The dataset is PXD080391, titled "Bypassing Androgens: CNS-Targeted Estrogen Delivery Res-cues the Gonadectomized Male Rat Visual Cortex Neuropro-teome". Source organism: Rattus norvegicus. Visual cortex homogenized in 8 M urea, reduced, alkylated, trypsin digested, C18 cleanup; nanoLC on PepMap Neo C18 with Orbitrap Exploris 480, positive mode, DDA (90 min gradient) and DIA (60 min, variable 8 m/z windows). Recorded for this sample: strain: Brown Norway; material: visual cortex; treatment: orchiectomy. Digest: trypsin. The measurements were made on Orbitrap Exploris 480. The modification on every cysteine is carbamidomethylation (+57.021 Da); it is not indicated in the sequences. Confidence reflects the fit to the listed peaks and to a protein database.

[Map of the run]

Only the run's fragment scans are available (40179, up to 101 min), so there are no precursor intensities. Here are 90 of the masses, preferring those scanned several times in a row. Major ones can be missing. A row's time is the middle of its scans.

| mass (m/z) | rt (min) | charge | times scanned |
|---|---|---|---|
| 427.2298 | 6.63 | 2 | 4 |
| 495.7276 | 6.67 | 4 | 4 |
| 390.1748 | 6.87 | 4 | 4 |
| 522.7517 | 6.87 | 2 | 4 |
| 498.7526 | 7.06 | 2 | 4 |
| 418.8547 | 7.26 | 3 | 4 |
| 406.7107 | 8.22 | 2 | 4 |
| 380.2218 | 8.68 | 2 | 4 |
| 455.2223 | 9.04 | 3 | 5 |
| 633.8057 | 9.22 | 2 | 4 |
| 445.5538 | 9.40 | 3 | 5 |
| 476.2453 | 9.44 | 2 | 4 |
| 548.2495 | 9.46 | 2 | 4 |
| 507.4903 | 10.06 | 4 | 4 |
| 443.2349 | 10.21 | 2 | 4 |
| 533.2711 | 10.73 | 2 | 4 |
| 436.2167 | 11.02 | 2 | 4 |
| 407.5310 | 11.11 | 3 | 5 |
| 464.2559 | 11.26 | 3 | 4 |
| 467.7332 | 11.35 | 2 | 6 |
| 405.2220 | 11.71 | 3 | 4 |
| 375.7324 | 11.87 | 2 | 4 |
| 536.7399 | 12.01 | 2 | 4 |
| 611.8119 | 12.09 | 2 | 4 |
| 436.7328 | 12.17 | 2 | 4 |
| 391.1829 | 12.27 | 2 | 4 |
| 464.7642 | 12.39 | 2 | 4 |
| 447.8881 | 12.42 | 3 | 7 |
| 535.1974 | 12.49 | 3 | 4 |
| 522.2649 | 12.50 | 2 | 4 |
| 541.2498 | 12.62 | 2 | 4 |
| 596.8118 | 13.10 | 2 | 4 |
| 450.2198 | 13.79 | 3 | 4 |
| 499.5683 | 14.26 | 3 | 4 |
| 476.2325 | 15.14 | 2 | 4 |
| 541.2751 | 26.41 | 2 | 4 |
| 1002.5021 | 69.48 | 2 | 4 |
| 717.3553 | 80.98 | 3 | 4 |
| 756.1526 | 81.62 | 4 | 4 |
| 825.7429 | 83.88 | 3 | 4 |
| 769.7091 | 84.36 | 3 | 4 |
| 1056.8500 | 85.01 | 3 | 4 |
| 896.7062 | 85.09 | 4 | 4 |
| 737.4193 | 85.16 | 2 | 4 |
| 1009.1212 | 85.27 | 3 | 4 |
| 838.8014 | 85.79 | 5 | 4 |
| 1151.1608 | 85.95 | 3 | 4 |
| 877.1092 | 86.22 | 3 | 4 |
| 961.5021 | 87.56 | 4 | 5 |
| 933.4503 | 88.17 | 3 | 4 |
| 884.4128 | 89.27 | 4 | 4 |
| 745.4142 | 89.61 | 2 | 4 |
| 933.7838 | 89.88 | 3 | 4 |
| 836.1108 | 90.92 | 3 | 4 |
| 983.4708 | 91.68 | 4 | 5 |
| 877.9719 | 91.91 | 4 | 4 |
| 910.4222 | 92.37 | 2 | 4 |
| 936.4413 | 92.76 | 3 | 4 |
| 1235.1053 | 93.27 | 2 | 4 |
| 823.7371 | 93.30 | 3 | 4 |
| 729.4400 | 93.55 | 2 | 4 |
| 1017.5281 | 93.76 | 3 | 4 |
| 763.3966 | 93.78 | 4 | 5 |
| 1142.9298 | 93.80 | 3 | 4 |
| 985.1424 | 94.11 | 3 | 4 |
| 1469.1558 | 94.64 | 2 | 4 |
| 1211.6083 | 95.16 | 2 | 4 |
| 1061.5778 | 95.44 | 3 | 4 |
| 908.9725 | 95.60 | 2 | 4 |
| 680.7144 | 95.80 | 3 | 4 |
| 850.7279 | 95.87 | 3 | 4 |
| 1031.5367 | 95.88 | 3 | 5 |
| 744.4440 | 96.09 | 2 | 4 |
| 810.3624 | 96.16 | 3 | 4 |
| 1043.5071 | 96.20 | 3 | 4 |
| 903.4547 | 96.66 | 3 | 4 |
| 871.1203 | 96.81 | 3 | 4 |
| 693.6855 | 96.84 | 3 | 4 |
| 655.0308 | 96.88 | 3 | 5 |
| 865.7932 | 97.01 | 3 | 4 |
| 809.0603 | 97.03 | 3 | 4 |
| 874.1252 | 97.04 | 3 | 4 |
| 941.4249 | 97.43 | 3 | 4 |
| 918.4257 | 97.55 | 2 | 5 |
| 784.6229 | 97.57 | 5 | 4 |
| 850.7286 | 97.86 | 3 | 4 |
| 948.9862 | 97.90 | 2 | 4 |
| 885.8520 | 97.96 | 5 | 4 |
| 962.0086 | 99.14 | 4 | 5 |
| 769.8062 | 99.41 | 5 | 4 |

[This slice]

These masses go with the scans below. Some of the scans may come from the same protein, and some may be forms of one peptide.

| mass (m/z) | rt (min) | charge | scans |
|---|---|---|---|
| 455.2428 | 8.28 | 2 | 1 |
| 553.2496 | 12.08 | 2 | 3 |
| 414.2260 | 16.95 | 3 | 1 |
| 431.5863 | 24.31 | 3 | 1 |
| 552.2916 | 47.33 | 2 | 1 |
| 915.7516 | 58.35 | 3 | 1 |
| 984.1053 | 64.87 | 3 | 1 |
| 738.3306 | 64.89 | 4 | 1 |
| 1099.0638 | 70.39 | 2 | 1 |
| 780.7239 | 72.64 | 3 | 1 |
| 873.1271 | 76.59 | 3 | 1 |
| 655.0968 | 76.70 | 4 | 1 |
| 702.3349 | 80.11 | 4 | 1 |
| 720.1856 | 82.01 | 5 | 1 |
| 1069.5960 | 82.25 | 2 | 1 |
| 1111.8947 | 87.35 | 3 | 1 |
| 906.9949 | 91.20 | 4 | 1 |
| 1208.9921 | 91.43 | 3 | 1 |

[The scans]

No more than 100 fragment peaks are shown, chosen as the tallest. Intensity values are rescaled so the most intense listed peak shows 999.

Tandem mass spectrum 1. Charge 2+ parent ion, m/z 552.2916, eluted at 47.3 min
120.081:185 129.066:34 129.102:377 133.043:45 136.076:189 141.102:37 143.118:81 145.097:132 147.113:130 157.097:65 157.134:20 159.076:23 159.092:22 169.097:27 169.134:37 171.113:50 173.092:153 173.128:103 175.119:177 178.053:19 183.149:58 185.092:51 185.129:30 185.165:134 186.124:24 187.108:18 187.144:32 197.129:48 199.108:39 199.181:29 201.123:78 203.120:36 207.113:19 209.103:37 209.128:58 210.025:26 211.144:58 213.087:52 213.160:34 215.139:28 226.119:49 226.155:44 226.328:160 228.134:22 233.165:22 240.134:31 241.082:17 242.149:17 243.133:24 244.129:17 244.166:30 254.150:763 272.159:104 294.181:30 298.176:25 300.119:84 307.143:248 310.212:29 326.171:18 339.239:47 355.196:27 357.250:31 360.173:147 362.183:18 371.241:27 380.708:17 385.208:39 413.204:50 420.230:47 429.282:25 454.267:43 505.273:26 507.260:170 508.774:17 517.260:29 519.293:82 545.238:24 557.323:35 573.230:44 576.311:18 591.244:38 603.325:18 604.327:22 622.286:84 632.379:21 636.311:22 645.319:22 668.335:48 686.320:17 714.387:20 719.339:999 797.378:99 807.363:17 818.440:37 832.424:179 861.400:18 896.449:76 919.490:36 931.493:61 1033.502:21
Peptide candidates:
  ATVIPDSLCK	0.99
Protein: Ankyrin 2 (Ank2, F1M9N9)
Fragment assignments: [(129.10, "y1-H2O+"), (133.04, "imm. C(cam)"), (145.10, "a2+"), (147.11, "y1+"), (173.09, "b2+"), (173.13, "TV-CO internal"), (183.15, "IP-CO internal"), (185.09, "PD-CO internal"), (185.17, "VI-CO internal"), (201.12, "TV internal"), (211.14, "IP internal"), (213.09, "PD internal"), (213.16, "VI internal"), (244.17, "a3+"), (254.15, "b3-H2O+"), (272.16, "b3+"), (300.12, "PDS internal"), (307.14, "y2+"), (310.21, "VIP internal"), (326.17, "IPD internal"), (360.17, "y6++"), (413.20, "IPDS internal"), (420.23, "y3+"), (507.26, "y4+"), (573.23, "PDSLC internal"), (622.29, "y5+"), (719.34, "y6+"), (832.42, "y7+"), (931.49, "y8+")]

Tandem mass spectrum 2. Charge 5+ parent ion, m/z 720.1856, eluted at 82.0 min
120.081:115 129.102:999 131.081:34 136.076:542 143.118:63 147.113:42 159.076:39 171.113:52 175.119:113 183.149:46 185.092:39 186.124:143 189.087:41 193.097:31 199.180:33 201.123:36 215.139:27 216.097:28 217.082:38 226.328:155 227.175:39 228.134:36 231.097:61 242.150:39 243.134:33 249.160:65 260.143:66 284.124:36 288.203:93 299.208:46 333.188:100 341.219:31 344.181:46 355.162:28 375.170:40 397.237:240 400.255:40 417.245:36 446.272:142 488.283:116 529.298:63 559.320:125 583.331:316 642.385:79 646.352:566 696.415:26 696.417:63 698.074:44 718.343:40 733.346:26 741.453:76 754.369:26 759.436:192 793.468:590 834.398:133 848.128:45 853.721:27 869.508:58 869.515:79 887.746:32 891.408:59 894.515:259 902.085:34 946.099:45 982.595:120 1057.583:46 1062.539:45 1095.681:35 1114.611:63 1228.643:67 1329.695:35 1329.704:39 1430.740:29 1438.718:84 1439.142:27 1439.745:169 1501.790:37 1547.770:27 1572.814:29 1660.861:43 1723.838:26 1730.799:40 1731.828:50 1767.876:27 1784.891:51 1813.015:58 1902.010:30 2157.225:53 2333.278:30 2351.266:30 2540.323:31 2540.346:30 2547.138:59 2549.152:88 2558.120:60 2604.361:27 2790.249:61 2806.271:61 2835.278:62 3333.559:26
Peptide candidates:
  LGKTEIVQLLLQHMAHPDAATTNGYTPLHISAR	0.99
Protein: Ankyrin 2 (Ank2, F1M9N9)
Fragment assignments: [(131.08, "SA-CO internal"), (136.08, "imm. Y"), (143.12, "a2+"), (159.08, "SA internal"), (171.11, "b2+"), (175.12, "y1+"), (186.12, "GK internal"), (199.18, "LL-CO internal"), (201.12, "IS internal"), (215.14, "EI-CO internal"), (216.10, "TN internal"), (227.18, "LL internal"), (228.13, "VQ internal"), (231.10, "TE internal"), (242.15, "QL internal"), (243.13, "EI internal"), (284.12, "PDA internal"), (299.21, "b3+"), (333.19, "y3+"), (341.22, "IVQ internal"), (344.18, "TEI internal"), (355.16, "PDAA internal"), (397.24, "y7++"), (400.26, "b4+"), (446.27, "y4+"), (529.30, "b5+"), (559.32, "b15+++"), (583.33, "y5+"), (642.39, "b6+"), (696.42, "y6+"), (741.45, "b7+"), (754.37, "y21+++"), (793.47, "y7+"), (869.51, "b8+"), (894.52, "y8+"), (982.60, "b9+"), (1057.58, "y9+"), (1095.68, "b10+"), (1114.61, "y10+"), (1228.64, "y11+"), (1329.70, "y12+"), (1430.74, "y13+"), (1572.81, "y15+"), (1767.88, "y17-NH3+"), (1784.89, "y17+"), (1813.02, "b16+"), (2351.27, "b22-H2O+"), (2540.32, "b24+")]

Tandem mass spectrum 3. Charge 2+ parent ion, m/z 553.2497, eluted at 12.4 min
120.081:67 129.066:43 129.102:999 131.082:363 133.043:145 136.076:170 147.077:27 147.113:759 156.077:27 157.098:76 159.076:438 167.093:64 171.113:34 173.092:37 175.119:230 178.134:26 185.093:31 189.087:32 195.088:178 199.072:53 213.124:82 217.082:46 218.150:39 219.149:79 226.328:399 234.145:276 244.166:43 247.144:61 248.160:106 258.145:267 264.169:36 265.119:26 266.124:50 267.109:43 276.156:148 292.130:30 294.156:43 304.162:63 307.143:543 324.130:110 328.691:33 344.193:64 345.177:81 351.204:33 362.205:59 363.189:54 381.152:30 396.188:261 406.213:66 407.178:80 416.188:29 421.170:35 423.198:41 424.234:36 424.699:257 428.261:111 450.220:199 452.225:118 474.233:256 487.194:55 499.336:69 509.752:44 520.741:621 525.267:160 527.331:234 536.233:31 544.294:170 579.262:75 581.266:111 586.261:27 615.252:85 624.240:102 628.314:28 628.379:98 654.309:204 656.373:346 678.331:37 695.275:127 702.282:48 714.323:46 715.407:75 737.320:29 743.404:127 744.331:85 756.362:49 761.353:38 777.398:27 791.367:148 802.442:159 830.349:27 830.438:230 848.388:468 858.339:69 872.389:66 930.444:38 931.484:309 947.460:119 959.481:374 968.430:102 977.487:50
Peptide candidates:
  HGADQDAYTK	0.90
Protein: Ankyrin 2 (Ank2, F1M9N9)
Fragment assignments: [(129.10, "y1-H2O+"), (136.08, "imm. Y"), (147.11, "y1+"), (167.09, "a2+"), (195.09, "b2+"), (248.16, "y2+"), (266.12, "b3+"), (381.15, "b4+"), (624.24, "b6+"), (695.28, "b7+"), (858.34, "b8+"), (968.43, "y9+")]
Likely also present: SAVGHEYQSK [z=2] - b2+ 159.08, y2+ 234.15, b3+ 258.15, y3+ 362.21, b5+ 452.23, y4+ 525.27, b6+ 581.27, y5+ 654.31, b7+ 744.33, y6+ 791.37, y7+ 848.39, b8+ 872.39, y8+ 947.46

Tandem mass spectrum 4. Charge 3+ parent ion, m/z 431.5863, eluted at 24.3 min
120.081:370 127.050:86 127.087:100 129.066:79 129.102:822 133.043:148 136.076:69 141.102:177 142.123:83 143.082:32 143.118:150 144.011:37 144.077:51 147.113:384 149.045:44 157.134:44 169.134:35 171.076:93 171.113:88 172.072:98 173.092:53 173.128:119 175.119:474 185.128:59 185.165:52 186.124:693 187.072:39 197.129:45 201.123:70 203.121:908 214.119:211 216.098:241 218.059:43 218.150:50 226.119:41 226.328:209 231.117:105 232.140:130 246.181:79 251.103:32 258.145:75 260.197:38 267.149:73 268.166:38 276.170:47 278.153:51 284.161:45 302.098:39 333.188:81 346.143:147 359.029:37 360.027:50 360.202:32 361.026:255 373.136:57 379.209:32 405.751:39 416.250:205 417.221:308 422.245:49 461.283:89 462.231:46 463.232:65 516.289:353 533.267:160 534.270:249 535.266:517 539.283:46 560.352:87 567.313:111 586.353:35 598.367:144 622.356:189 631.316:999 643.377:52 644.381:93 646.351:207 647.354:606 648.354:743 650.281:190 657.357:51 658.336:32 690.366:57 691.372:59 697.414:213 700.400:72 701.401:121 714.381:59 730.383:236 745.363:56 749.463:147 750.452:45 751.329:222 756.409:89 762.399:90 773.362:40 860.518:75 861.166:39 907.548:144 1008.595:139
Peptide candidates:
  NGITPLHVASKR	0.90
Protein: Ankyrin 2 (Ank2, F1M9N9)
Fragment assignments: [(144.08, "a2+"), (172.07, "b2+"), (175.12, "y1+"), (405.75, "y7++"), (461.28, "y4+"), (560.35, "y5+"), (697.41, "y6+"), (907.55, "y8+"), (1008.60, "y9+")]
Likely also present: NVLAESAR [z=2] - b2+ 214.12, y3+ 333.19, y4+ 462.23, y5+ 533.27, y6+ 646.35

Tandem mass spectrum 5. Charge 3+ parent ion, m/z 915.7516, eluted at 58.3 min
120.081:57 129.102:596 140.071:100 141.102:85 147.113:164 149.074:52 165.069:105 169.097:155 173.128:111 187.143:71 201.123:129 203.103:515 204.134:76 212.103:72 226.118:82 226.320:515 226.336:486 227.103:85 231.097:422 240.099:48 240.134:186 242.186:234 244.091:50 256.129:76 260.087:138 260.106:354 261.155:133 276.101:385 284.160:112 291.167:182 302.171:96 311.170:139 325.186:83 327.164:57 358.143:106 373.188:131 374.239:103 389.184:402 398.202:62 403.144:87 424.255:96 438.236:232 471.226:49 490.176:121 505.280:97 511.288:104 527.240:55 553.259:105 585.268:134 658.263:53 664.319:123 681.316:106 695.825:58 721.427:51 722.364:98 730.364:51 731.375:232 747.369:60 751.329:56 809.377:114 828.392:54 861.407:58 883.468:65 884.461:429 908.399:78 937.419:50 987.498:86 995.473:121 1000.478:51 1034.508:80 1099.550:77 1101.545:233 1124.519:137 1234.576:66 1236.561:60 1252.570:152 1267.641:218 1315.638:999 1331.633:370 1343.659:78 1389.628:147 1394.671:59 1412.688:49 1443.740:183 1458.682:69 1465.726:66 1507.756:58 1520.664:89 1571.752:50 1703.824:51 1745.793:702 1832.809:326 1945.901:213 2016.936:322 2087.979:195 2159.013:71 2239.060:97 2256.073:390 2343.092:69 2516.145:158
Peptide candidates:
  TEGDSPAAALSPQMHQESVQQDFSGK	0.99
Protein: Ankyrin 2 (Ank2, F1M9N9)
Fragment assignments: [(120.08, "imm. F"), (129.10, "y1-H2O+"), (147.11, "y1+"), (203.10, "a2+"), (204.13, "y2+"), (231.10, "b2+"), (240.13, "PAA internal"), (256.13, "SPA internal"), (260.09, "GDS internal"), (291.17, "y3+"), (311.17, "PAAA internal"), (327.16, "SPAA internal"), (403.14, "b4+"), (424.26, "PAAAL internal"), (438.24, "y4+"), (490.18, "b5+"), (511.29, "PAAALS internal"), (553.26, "y5+"), (658.26, "b7+"), (681.32, "y6+"), (809.38, "y7+"), (908.40, "y16-NH3++"), (995.47, "y9+"), (1124.52, "y10+"), (1234.58, "y11-H2O+"), (1252.57, "y11+"), (1389.63, "y12+"), (1520.66, "y13+"), (1745.79, "y15+"), (1832.81, "y16+"), (1945.90, "y17+"), (2016.94, "y18+"), (2087.98, "y19+"), (2159.01, "y20+"), (2239.06, "y21-NH3+"), (2256.07, "y21+"), (2343.09, "y22+")]
Likely also present: M(ox)QLKPMEINPEMLNK [z=2] - y2+ 261.16, b2+ 276.10, y3+ 374.24, b3+ 389.18, y4+ 505.28, y6+ 731.38, b8+ 987.50, b9+ 1101.55, y11+ 1315.64, b12+ 1458.68, b13+ 1571.75

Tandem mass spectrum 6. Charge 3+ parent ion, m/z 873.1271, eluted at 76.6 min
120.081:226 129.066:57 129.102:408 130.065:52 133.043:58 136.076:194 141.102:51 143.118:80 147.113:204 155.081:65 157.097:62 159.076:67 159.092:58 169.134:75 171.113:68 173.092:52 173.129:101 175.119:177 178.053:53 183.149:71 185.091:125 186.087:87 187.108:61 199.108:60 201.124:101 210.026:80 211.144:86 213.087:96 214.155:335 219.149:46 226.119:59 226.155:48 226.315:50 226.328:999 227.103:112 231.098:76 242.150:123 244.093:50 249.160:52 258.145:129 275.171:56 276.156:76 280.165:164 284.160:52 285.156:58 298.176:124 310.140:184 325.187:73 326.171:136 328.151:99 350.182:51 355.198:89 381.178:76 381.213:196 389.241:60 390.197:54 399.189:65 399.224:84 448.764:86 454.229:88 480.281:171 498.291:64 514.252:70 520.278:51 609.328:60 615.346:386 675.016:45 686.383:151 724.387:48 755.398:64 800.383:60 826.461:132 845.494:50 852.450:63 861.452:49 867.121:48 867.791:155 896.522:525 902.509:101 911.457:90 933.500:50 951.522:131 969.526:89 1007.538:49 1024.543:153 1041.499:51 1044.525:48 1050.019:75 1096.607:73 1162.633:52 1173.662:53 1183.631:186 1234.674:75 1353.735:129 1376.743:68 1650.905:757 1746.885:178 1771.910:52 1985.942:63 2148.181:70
Peptide candidates:
  QGVTPLHLASQEGHTDMVTLLLEK	0.90
Protein: Ankyrin 2 (Ank2, F1M9N9)
Fragment assignments: [(129.10, "y1-H2O+"), (147.11, "y1+"), (186.09, "b2+"), (258.15, "y2-H2O+"), (276.16, "y2+"), (285.16, "b3+"), (389.24, "y3+"), (867.12, "precursor-H2O+++"), (1050.02, "b20-NH3++"), (1162.63, "y10+"), (1985.94, "b19-NH3+")]
Likely also present: QITEPSITVPSIGLSAEPLAPKDQK [z=3] - b2+ 242.15, y2+ 275.17, y3+ 390.20, y5+ 615.35, y6+ 686.38, y8+ 896.52, b9+ 969.53, y10+ 1096.61, y11+ 1183.63, y13+ 1353.74, y16+ 1650.91, y21+ 2148.18

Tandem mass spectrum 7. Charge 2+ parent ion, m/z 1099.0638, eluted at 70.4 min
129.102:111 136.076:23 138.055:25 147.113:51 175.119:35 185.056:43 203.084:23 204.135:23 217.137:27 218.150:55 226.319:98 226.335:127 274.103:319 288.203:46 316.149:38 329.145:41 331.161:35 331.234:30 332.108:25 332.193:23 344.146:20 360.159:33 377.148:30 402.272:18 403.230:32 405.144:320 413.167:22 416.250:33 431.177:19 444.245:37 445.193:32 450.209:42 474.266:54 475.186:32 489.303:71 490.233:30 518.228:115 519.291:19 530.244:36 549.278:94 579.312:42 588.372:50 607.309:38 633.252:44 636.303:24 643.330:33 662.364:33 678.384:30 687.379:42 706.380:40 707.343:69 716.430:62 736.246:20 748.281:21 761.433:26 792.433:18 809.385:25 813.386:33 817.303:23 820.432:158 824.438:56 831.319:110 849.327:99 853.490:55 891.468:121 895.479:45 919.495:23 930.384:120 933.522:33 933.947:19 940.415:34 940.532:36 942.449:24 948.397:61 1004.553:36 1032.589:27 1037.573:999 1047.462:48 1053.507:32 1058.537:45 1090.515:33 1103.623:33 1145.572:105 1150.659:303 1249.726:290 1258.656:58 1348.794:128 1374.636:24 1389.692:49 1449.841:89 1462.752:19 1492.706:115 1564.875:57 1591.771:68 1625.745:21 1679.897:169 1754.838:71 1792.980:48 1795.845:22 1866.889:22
Peptide candidates:
  DSAMIDDTVVIPSHQVSALAK	0.99
Protein: Ankyrin 2 (Ank2, F1M9N9)
Fragment assignments: [(129.10, "y1-H2O+"), (147.11, "y1+"), (185.06, "b2-H2O+"), (203.08, "AM internal"), (218.15, "y2+"), (274.10, "b3+"), (316.15, "DTV internal"), (331.23, "y3+"), (332.11, "DDT internal"), (344.15, "IDD internal"), (360.16, "MID internal"), (377.15, "a4+"), (402.27, "y4+"), (405.14, "b4+"), (431.18, "DDTV internal"), (445.19, "IDDT internal"), (450.21, "PSHQ internal"), (475.19, "MIDD internal"), (489.30, "y5+"), (490.23, "a5+"), (518.23, "b5+"), (519.29, "y10++"), (549.28, "PSHQV internal"), (588.37, "y6+"), (633.25, "b6+"), (716.43, "y7+"), (748.28, "b7+"), (831.32, "b8-H2O+"), (849.33, "b8+"), (853.49, "y8+"), (930.38, "b9-H2O+"), (933.95, "b18++"), (948.40, "b9+"), (1037.57, "y10+"), (1047.46, "b10+"), (1150.66, "y11+"), (1249.73, "y12+"), (1348.79, "y13+"), (1449.84, "y14+"), (1564.88, "y15+"), (1679.90, "y16+"), (1792.98, "y17+"), (1795.85, "b17+"), (1866.89, "b18+")]

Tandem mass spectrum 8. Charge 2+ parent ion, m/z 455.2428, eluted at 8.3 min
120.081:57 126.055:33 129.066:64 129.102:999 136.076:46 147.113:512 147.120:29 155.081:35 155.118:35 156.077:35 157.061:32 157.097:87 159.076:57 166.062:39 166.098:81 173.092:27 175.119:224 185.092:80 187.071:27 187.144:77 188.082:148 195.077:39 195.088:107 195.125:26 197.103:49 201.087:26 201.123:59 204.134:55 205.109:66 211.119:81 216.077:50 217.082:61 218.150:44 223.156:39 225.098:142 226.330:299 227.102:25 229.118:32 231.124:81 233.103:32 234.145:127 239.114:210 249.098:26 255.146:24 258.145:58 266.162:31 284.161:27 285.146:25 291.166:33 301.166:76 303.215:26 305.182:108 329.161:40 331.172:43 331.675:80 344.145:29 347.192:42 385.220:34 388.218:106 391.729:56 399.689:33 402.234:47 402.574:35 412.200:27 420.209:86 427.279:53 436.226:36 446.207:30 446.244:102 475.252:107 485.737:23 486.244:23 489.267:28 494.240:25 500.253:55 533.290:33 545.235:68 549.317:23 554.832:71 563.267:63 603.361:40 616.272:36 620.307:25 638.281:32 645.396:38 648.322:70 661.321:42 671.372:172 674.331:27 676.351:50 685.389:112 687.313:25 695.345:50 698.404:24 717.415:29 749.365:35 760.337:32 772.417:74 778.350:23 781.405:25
Peptide candidates:
  HSPVSPSAK	0.60
  HTPVSPSGK	0.25
More than one peptide fits the precursor and some of the fragments.
Fragment assignments, taking the likeliest candidate: [(129.10, "y1-H2O+"), (147.11, "y1+"), (197.10, "a2+"), (201.12, "y2-NH3+"), (218.15, "y2+"), (225.10, "b2+"), (305.18, "y3+"), (402.23, "y4+"), (489.27, "y5+"), (674.33, "b7-H2O+"), (685.39, "y7+"), (772.42, "y8+")]
Likely also present: TM(ox)KHTTDLDASK [z=3] - y2+ 234.15, y4+ 420.21, y5+ 533.29, y6+ 648.32, y7+ 749.37

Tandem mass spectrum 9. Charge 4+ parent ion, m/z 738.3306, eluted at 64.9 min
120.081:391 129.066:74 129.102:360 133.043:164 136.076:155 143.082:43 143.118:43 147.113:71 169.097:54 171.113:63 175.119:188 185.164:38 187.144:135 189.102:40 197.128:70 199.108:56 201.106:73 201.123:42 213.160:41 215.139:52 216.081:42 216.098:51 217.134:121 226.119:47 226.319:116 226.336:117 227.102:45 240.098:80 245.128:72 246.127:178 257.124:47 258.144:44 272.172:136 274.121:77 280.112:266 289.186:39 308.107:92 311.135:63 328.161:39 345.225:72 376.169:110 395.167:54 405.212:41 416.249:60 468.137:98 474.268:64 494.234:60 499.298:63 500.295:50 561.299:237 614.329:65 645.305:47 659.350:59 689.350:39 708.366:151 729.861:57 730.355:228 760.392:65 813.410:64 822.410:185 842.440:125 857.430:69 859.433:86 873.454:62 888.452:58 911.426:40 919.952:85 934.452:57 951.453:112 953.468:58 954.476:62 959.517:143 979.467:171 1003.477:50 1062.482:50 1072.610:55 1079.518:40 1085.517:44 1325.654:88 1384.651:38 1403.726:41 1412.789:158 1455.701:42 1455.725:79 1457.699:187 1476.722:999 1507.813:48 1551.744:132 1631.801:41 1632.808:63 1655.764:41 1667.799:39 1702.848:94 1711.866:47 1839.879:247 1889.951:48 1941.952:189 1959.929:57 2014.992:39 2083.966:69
Peptide candidates:
  CFCMTDDKVDKTLEQQENFSEVAR	0.90
Protein: Ankyrin 2 (Ank2, F1M9N9)
Fragment assignments: [(120.08, "imm. F"), (133.04, "a1+"), (175.12, "y1+"), (280.11, "a2+"), (308.11, "b2+"), (345.23, "y3+"), (468.14, "b3+"), (474.27, "y4+"), (561.30, "y5+"), (708.37, "y6+"), (822.41, "y7+"), (951.45, "y8+"), (1062.48, "y9-NH3+"), (1079.52, "y9+")]

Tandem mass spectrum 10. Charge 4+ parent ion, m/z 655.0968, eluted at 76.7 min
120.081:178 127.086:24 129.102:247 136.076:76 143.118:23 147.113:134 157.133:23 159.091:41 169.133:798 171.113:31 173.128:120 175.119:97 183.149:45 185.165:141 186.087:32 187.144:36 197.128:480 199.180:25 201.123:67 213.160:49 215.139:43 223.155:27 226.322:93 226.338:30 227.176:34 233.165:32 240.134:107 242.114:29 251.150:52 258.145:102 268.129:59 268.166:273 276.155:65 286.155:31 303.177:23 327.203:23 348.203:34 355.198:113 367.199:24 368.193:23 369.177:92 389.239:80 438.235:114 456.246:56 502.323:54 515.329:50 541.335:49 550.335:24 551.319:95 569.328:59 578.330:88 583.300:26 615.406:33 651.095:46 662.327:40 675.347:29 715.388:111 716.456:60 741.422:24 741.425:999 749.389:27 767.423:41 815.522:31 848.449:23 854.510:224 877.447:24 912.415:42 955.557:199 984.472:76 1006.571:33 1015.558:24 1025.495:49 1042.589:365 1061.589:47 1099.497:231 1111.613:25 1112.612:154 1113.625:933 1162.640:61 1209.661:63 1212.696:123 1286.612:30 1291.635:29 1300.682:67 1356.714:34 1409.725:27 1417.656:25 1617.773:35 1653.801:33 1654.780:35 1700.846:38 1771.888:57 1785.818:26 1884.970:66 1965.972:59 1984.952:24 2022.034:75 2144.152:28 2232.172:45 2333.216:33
Same neutral mass as scan 6, in a different charge state and at about the same time. Shared peaks include that scan's b2+, y1+, y2+, y3+ and y10+.
Peptide candidates:
  QGVTPLHLASQEGHTDMVTLLLEK	0.99
Protein: Ankyrin 2 (Ank2, F1M9N9)
Fragment assignments: [(129.10, "y1-H2O+"), (147.11, "y1+"), (186.09, "b2+"), (258.15, "y2-H2O+"), (268.13, "b3-NH3+"), (276.16, "y2+"), (367.20, "b7++"), (368.19, "b4-H2O+"), (369.18, "b4-NH3+"), (389.24, "y3+"), (502.32, "y4+"), (578.33, "b6-H2O+"), (615.41, "y5+"), (715.39, "b7-H2O+"), (716.46, "y6+"), (815.52, "y7+"), (877.45, "y16-H2O++"), (1061.59, "y9+"), (1162.64, "y10+"), (1356.71, "y12+"), (1653.80, "b16-H2O+"), (1654.78, "b16-NH3+"), (1700.85, "y15+"), (1771.89, "y16+"), (1785.82, "b17-NH3+"), (1884.97, "y17+"), (1984.95, "b19-H2O+"), (2022.03, "y18+"), (2232.17, "y20+"), (2333.22, "y21+")]

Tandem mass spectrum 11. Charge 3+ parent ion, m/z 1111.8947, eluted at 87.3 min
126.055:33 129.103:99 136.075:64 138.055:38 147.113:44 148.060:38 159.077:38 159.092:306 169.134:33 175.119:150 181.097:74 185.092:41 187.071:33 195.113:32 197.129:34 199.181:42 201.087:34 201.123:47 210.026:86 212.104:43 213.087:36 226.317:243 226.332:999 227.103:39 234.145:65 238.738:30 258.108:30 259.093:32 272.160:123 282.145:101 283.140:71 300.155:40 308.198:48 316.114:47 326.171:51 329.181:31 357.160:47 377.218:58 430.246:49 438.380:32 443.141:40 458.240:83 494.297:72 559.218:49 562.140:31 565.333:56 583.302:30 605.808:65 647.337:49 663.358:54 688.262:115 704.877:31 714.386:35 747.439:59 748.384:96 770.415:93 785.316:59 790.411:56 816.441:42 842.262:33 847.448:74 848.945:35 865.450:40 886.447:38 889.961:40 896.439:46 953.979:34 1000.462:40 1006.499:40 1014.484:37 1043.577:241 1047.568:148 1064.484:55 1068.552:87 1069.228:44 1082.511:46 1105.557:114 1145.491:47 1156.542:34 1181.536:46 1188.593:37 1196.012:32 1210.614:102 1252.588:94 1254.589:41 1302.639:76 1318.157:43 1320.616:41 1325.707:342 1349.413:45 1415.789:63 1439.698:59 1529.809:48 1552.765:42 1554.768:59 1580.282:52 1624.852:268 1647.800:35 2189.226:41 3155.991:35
Peptide candidates:
  SALWPMQSDEPPLSVAPTTPNAPVVTGEQVSK	0.90
Protein: Ankyrin 2 (Ank2, F1M9N9)
Fragment assignments: [(129.10, "y1-H2O+"), (147.11, "y1+"), (159.08, "b2+"), (159.09, "imm. W"), (234.15, "y2+"), (272.16, "b3+"), (282.15, "PTT-H2O internal"), (283.14, "PNA internal"), (300.16, "PTT internal"), (308.20, "PPL internal"), (357.16, "PMQ internal"), (430.25, "a4+"), (458.24, "b4+"), (494.30, "PPLSV internal"), (559.22, "PMQSD internal"), (565.33, "PPLSVA internal"), (647.34, "y6+"), (663.36, "y13++"), (688.26, "PMQSDE internal"), (704.88, "y14-H2O++"), (748.38, "y7+"), (847.45, "y8+"), (1043.58, "y10+"), (1145.49, "b10+"), (1325.71, "y13+"), (1624.85, "y16+")]

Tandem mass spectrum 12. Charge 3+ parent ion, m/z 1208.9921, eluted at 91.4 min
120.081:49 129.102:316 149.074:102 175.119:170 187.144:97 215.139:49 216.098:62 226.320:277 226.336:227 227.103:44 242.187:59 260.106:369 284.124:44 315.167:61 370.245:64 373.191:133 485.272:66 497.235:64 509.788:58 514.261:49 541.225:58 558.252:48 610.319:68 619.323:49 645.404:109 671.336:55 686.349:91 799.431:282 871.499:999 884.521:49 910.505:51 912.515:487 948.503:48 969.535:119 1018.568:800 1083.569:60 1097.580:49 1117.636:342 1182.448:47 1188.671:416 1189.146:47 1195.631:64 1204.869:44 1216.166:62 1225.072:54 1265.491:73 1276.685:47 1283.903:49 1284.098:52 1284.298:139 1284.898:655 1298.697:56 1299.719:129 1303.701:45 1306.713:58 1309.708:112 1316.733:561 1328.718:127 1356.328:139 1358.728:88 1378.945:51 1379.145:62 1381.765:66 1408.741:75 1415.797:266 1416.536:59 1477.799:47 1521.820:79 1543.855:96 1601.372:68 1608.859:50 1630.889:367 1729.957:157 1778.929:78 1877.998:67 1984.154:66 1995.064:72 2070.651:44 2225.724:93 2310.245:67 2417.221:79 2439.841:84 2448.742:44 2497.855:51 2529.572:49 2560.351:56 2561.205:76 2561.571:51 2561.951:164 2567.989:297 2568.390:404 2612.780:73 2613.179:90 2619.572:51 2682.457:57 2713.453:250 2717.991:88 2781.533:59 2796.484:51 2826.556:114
Peptide candidates:
  IKQDSNLIGPEGGVLSSTVVSQVQAVFPEGALTKR	0.99
Protein: Ankyrin 2 (Ank2, F1M9N9)
Fragment assignments: [(120.08, "imm. F"), (175.12, "y1+"), (187.14, "LT-CO internal"), (215.14, "LT internal"), (216.10, "SQ internal"), (227.10, "PE internal"), (242.19, "b2+"), (284.12, "GPE internal"), (315.17, "SNL internal"), (370.25, "b3+"), (485.27, "b4+"), (509.79, "y9++"), (645.40, "y6+"), (686.35, "b6+"), (799.43, "b7+"), (871.50, "y8+"), (884.52, "a8+"), (912.52, "b8+"), (948.50, "b19++"), (969.54, "b9+"), (1018.57, "y9+"), (1117.64, "y10+"), (1188.67, "y11+"), (1195.63, "b11+"), (1316.73, "y12+"), (1328.72, "y26++"), (1408.74, "b14+"), (1415.80, "y13+"), (1521.82, "b15+"), (1543.86, "y14+"), (1608.86, "b16+"), (1630.89, "y15+"), (1729.96, "y16+"), (1778.93, "b18-H2O+"), (1878.00, "b19-H2O+"), (1995.06, "b20+"), (2713.45, "y27+"), (2826.56, "y28+")]

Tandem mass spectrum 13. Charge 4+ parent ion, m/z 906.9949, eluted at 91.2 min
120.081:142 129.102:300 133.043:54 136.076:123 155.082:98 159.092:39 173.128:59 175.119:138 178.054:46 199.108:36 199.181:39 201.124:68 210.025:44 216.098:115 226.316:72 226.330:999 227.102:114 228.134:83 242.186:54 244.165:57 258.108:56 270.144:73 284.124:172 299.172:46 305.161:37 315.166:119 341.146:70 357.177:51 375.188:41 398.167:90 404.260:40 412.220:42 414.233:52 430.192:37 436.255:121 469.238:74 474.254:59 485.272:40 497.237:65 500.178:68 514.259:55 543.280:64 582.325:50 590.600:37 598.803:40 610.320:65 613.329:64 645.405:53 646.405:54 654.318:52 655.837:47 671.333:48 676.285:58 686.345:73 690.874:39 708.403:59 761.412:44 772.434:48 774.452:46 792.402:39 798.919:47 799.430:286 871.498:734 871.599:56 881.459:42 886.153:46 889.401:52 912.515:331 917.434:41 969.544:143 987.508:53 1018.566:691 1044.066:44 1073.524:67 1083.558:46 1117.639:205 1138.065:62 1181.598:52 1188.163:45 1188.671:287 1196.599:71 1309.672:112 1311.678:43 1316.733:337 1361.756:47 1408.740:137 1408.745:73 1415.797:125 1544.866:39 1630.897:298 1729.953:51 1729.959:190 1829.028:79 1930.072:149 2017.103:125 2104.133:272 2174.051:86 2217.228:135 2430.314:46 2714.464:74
The same neutral mass as scan 12, at another charge and at about the same time. The peaks in common include that scan's y8+, y9+, y10+, y11+, y12+, y13+, y15+ and y16+.
Peptide candidates:
  IKQDSNLIGPEGGVLSSTVVSQVQAVFPEGALTKR	0.99
Protein: Ankyrin 2 (Ank2, F1M9N9)
Fragment assignments: [(120.08, "imm. F"), (155.08, "GP internal"), (173.13, "LS-CO internal"), (175.12, "y1+"), (199.11, "PE-CO internal"), (201.12, "LS internal"), (216.10, "SQ internal"), (227.10, "PE internal"), (228.13, "NL internal"), (242.19, "b2+"), (258.11, "EGA internal"), (284.12, "GPE internal"), (299.17, "VQA internal"), (315.17, "SNL internal"), (341.15, "GPEG internal"), (375.19, "SSTV internal"), (404.26, "y3+"), (414.23, "VVSQ internal"), (430.19, "DSNL internal"), (436.26, "y8++"), (485.27, "b4+"), (645.41, "y6+"), (686.35, "b6+"), (708.40, "y13++"), (761.41, "b15++"), (772.43, "y14++"), (774.45, "y7+"), (799.43, "b7+"), (871.50, "y8+"), (886.15, "y26+++"), (912.52, "b8+"), (969.54, "b9+"), (1018.57, "y9+"), (1044.07, "y20-NH3++"), (1117.64, "y10+"), (1188.67, "y11+"), (1309.67, "b13+"), (1316.73, "y12+"), (1408.75, "b14+"), (1415.80, "y13+"), (1630.90, "y15+"), (1729.96, "y16+"), (1829.03, "y17+"), (1930.07, "y18+"), (2017.10, "y19+"), (2104.13, "y20+"), (2217.23, "y21+"), (2430.31, "y24+")]

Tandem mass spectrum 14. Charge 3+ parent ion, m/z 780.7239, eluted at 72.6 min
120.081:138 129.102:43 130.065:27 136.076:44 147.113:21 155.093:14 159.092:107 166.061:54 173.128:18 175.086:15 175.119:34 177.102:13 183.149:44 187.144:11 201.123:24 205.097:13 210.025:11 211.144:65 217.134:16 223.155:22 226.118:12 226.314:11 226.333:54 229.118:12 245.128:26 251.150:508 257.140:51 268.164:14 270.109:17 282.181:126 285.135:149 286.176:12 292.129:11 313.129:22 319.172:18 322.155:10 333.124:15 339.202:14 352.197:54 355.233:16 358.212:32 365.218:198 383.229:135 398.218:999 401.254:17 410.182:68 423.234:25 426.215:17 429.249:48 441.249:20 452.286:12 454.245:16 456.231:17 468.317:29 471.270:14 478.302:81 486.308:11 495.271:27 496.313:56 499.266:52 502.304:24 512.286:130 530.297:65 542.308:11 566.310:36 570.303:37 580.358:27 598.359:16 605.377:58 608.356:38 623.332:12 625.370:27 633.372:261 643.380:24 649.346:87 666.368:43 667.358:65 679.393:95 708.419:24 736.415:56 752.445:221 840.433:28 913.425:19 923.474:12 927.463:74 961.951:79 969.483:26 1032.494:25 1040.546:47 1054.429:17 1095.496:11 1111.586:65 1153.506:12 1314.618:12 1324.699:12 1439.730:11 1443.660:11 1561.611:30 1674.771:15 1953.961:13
Peptide candidates:
  LSWGTENLDNVALSSSPIHSGR	0.90
Protein: Ankyrin 2 (Ank2, F1M9N9)
Fragment assignments: [(159.09, "imm. W"), (173.13, "a2+"), (175.12, "y1+"), (201.12, "b2+"), (319.17, "y3+"), (426.22, "b4-H2O+"), (456.23, "y4+"), (649.35, "y6-NH3+"), (666.37, "y6+"), (840.43, "y8+"), (927.46, "y9+"), (1040.55, "y10+"), (1111.59, "y11+"), (1324.70, "y13+"), (1439.73, "y14+"), (1953.96, "y19+")]
Likely also present: SGFEPPGDIEFEDYTQPMKR [z=3] - b3+ 292.13, y7+ 923.47, y10+ 1314.62, y11+ 1443.66

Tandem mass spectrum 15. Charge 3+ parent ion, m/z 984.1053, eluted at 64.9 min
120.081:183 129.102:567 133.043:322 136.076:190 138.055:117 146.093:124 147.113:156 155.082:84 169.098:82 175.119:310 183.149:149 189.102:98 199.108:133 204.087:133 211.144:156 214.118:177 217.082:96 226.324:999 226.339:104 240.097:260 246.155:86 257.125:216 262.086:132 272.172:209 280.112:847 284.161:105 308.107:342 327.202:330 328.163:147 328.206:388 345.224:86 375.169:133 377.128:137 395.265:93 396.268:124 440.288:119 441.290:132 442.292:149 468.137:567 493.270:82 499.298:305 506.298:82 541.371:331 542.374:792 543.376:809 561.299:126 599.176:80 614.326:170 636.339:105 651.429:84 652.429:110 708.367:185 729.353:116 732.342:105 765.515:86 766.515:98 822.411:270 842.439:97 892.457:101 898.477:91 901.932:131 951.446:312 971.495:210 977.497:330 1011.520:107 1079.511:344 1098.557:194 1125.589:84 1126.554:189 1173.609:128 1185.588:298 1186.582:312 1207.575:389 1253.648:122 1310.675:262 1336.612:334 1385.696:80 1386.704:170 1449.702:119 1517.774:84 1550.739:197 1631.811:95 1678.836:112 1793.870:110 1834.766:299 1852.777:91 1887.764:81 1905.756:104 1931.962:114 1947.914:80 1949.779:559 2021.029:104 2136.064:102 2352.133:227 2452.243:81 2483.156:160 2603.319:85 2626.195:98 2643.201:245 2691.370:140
The same neutral mass as scan 9, at another charge and at about the same time. Shared peaks include that scan's b3+, y1+, y3+, y5+, y6+, y7+, y8+ and y9+.
Peptide candidates:
  CFCMTDDKVDKTLEQQENFSEVAR	0.99
Protein: Ankyrin 2 (Ank2, F1M9N9)
Fragment assignments: [(120.08, "imm. F"), (133.04, "a1+"), (175.12, "y1+"), (246.16, "y2+"), (280.11, "a2+"), (308.11, "b2+"), (345.22, "y3+"), (468.14, "b3+"), (561.30, "y5+"), (599.18, "b4+"), (708.37, "y6+"), (822.41, "y7+"), (951.45, "y8+"), (1079.51, "y9+"), (1207.58, "y10+"), (1336.61, "y11+"), (1449.70, "y12+"), (1550.74, "y13+"), (1678.84, "y14+"), (1793.87, "y15+"), (2021.03, "y17+"), (2136.06, "y18+"), (2352.13, "y20+"), (2483.16, "y21+"), (2626.20, "y22-NH3+"), (2643.20, "y22+")]

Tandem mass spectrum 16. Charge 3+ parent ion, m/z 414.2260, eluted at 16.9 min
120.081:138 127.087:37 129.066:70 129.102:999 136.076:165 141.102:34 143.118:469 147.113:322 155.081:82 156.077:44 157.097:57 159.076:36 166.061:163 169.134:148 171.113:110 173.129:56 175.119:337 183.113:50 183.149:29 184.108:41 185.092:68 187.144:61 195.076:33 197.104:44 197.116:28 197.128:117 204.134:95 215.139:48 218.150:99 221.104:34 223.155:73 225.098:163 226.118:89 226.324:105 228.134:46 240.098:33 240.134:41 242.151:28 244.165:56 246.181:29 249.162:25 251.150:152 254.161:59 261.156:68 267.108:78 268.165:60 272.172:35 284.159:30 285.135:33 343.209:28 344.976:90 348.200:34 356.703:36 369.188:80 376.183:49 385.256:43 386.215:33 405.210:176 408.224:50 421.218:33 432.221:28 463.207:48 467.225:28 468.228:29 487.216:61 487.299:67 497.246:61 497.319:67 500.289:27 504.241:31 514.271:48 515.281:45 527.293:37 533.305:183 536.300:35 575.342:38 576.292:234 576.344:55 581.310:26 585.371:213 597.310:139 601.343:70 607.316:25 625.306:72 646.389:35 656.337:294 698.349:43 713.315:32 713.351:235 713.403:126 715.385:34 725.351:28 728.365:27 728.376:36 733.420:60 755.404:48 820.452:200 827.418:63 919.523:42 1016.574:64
Peptide candidates:
  HSPVSSIKTER	0.99
Protein: Ankyrin 2 (Ank2, F1M9N9)
Fragment assignments: [(175.12, "y1+"), (197.10, "a2+"), (225.10, "b2+"), (405.21, "y3+"), (408.22, "precursor-H2O+++"), (421.22, "b4+"), (533.31, "y4+"), (646.39, "y5+"), (733.42, "y6+"), (820.45, "y7+"), (919.52, "y8+"), (1016.57, "y9+")]
Likely also present: RPDQQLQGDGK [z=3] - y1+ 147.11, y2+ 204.13, b2+ 254.16, b3+ 369.19, y4+ 376.18, b4+ 497.25, y5+ 504.24, b5+ 625.31

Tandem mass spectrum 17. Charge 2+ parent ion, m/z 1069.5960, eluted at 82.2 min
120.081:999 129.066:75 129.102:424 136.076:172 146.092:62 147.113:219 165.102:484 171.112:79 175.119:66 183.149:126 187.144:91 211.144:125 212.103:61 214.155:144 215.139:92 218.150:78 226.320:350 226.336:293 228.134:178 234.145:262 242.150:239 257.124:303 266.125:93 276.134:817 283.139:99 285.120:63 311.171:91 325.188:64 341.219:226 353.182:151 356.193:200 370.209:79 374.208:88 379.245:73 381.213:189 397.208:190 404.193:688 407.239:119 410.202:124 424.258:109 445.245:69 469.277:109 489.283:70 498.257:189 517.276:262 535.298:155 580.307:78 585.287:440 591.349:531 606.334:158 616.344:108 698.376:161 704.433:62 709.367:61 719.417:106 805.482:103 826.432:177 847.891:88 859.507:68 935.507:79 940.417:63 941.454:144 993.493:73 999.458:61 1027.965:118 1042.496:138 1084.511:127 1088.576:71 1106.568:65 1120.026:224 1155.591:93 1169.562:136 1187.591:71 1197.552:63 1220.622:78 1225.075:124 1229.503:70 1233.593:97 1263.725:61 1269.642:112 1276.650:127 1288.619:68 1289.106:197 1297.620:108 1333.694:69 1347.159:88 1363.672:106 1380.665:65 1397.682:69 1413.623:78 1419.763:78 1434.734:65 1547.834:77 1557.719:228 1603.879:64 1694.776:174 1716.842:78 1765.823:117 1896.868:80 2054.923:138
Peptide candidates:
  GLVHQAICNLNITLPIYAK	0.99
Protein: Ankyrin 2 (Ank2, F1M9N9)
Fragment assignments: [(129.10, "y1-H2O+"), (136.08, "imm. Y"), (147.11, "y1+"), (171.11, "b2+"), (218.15, "y2+"), (379.25, "a4+"), (381.21, "y3+"), (407.24, "b4+"), (535.30, "b5+"), (591.35, "y5+"), (606.33, "b6+"), (704.43, "y6+"), (709.37, "b13-NH3++"), (719.42, "b7+"), (805.48, "y7+"), (993.49, "b9+"), (1106.57, "b10+"), (1220.62, "b11+"), (1333.69, "b12+"), (1419.76, "y12+"), (1547.83, "b14+"), (1603.88, "y14+")]
Likely also present: FQQLVQQVALGTMAHCQNLTDQLSTYSK [z=3] - y2+ 234.15, b2+ 276.13, y3+ 397.21, b3+ 404.19, y4+ 498.26, b4+ 517.28, y5+ 585.29, b5+ 616.34, y6+ 698.38, y7+ 826.43, y8+ 941.45, y10+ 1155.59, y12+ 1397.68, y13+ 1557.72, y14+ 1694.78, y15+ 1765.82, y18+ 2054.92

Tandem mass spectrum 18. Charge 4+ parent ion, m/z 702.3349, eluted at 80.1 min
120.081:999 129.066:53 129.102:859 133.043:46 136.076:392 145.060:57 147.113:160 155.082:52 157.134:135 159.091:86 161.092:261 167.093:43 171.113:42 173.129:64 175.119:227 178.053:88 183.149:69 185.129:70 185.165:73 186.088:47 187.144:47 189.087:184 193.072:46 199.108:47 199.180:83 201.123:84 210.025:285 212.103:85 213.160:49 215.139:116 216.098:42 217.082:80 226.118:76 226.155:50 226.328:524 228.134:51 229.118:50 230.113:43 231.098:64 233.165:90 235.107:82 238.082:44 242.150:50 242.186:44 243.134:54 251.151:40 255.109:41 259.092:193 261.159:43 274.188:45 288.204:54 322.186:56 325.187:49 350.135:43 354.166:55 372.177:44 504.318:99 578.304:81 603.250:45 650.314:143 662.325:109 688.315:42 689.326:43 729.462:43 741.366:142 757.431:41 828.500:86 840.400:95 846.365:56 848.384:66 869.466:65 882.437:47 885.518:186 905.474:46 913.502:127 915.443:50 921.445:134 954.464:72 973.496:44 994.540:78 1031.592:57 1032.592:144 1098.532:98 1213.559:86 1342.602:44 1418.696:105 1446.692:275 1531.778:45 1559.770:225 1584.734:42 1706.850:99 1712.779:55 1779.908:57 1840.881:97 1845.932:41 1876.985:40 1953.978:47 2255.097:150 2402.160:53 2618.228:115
Peptide candidates:
  TSTDFSDVIKQELEDNDKYQQFR	0.99
Protein: Ankyrin 2 (Ank2, F1M9N9)
Fragment assignments: [(120.08, "imm. F"), (136.08, "imm. Y"), (161.09, "a2+"), (175.12, "y1+"), (189.09, "b2+"), (322.19, "y2+"), (350.14, "DFS internal"), (578.30, "y4+"), (689.33, "b18+++"), (741.37, "y5+"), (848.38, "y13-NH3++"), (869.47, "y6+"), (1098.53, "y8+"), (1213.56, "y9+"), (1342.60, "y10+"), (1584.73, "y12+"), (1712.78, "y13+"), (1840.88, "y14+"), (1953.98, "y15+"), (2255.10, "y18+"), (2402.16, "y19+"), (2618.23, "y21+")]
Likely also present: EEIFGPVQPLFK [z=2] - y1+ 147.11, b2+ 259.09, b3+ 372.18, y4+ 504.32, y7+ 828.50, y8+ 885.52, y9+ 1032.59

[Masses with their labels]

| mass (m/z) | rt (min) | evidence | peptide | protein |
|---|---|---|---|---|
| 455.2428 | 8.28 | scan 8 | HSPVSPSAK (uncertain) | - |
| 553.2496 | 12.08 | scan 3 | HGADQDAYTK | Ank2 |
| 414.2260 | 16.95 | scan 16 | HSPVSSIKTER | Ank2 |
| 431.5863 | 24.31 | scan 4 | NGITPLHVASKR | Ank2 |
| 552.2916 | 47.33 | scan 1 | ATVIPDSLCK | Ank2 |
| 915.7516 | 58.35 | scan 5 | TEGDSPAAALSPQMHQESVQQDFSGK | Ank2 |
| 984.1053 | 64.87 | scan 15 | CFCMTDDKVDKTLEQQENFSEVAR | Ank2 |
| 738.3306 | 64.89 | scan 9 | CFCMTDDKVDKTLEQQENFSEVAR | Ank2 |
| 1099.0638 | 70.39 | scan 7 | DSAMIDDTVVIPSHQVSALAK | Ank2 |
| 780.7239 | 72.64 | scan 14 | LSWGTENLDNVALSSSPIHSGR | Ank2 |
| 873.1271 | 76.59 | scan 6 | QGVTPLHLASQEGHTDMVTLLLEK | Ank2 |
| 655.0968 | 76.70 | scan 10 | QGVTPLHLASQEGHTDMVTLLLEK | Ank2 |
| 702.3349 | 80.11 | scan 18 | TSTDFSDVIKQELEDNDKYQQFR | Ank2 |
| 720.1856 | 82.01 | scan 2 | LGKTEIVQLLLQHMAHPDAATTNGYTPLHISAR | Ank2 |
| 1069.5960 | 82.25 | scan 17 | GLVHQAICNLNITLPIYAK | Ank2 |
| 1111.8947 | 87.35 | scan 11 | SALWPMQSDEPPLSVAPTTPNAPVVTGEQVSK | Ank2 |
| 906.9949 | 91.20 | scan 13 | IKQDSNLIGPEGGVLSSTVVSQVQAVFPEGALTKR | Ank2 |
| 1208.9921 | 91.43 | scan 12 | IKQDSNLIGPEGGVLSSTVVSQVQAVFPEGALTKR | Ank2 |

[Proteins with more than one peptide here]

- Scans 1, 2, 3, 4, 5, 6, 7, 9, 10, 11, 12, 13, 14, 15, 16, 17 and 18: 14 peptides of Ankyrin 2 (Ank2, F1M9N9). These scans cover residues 244-255, 486-518, 640-663, 696-705, 897-917, 926-947, 1148-1182, 1337-1360, 1430-1448, 1874-1884, 2125-2147, 2988-3019, 3712-3737 and 3759-3768 of its 3928 residues.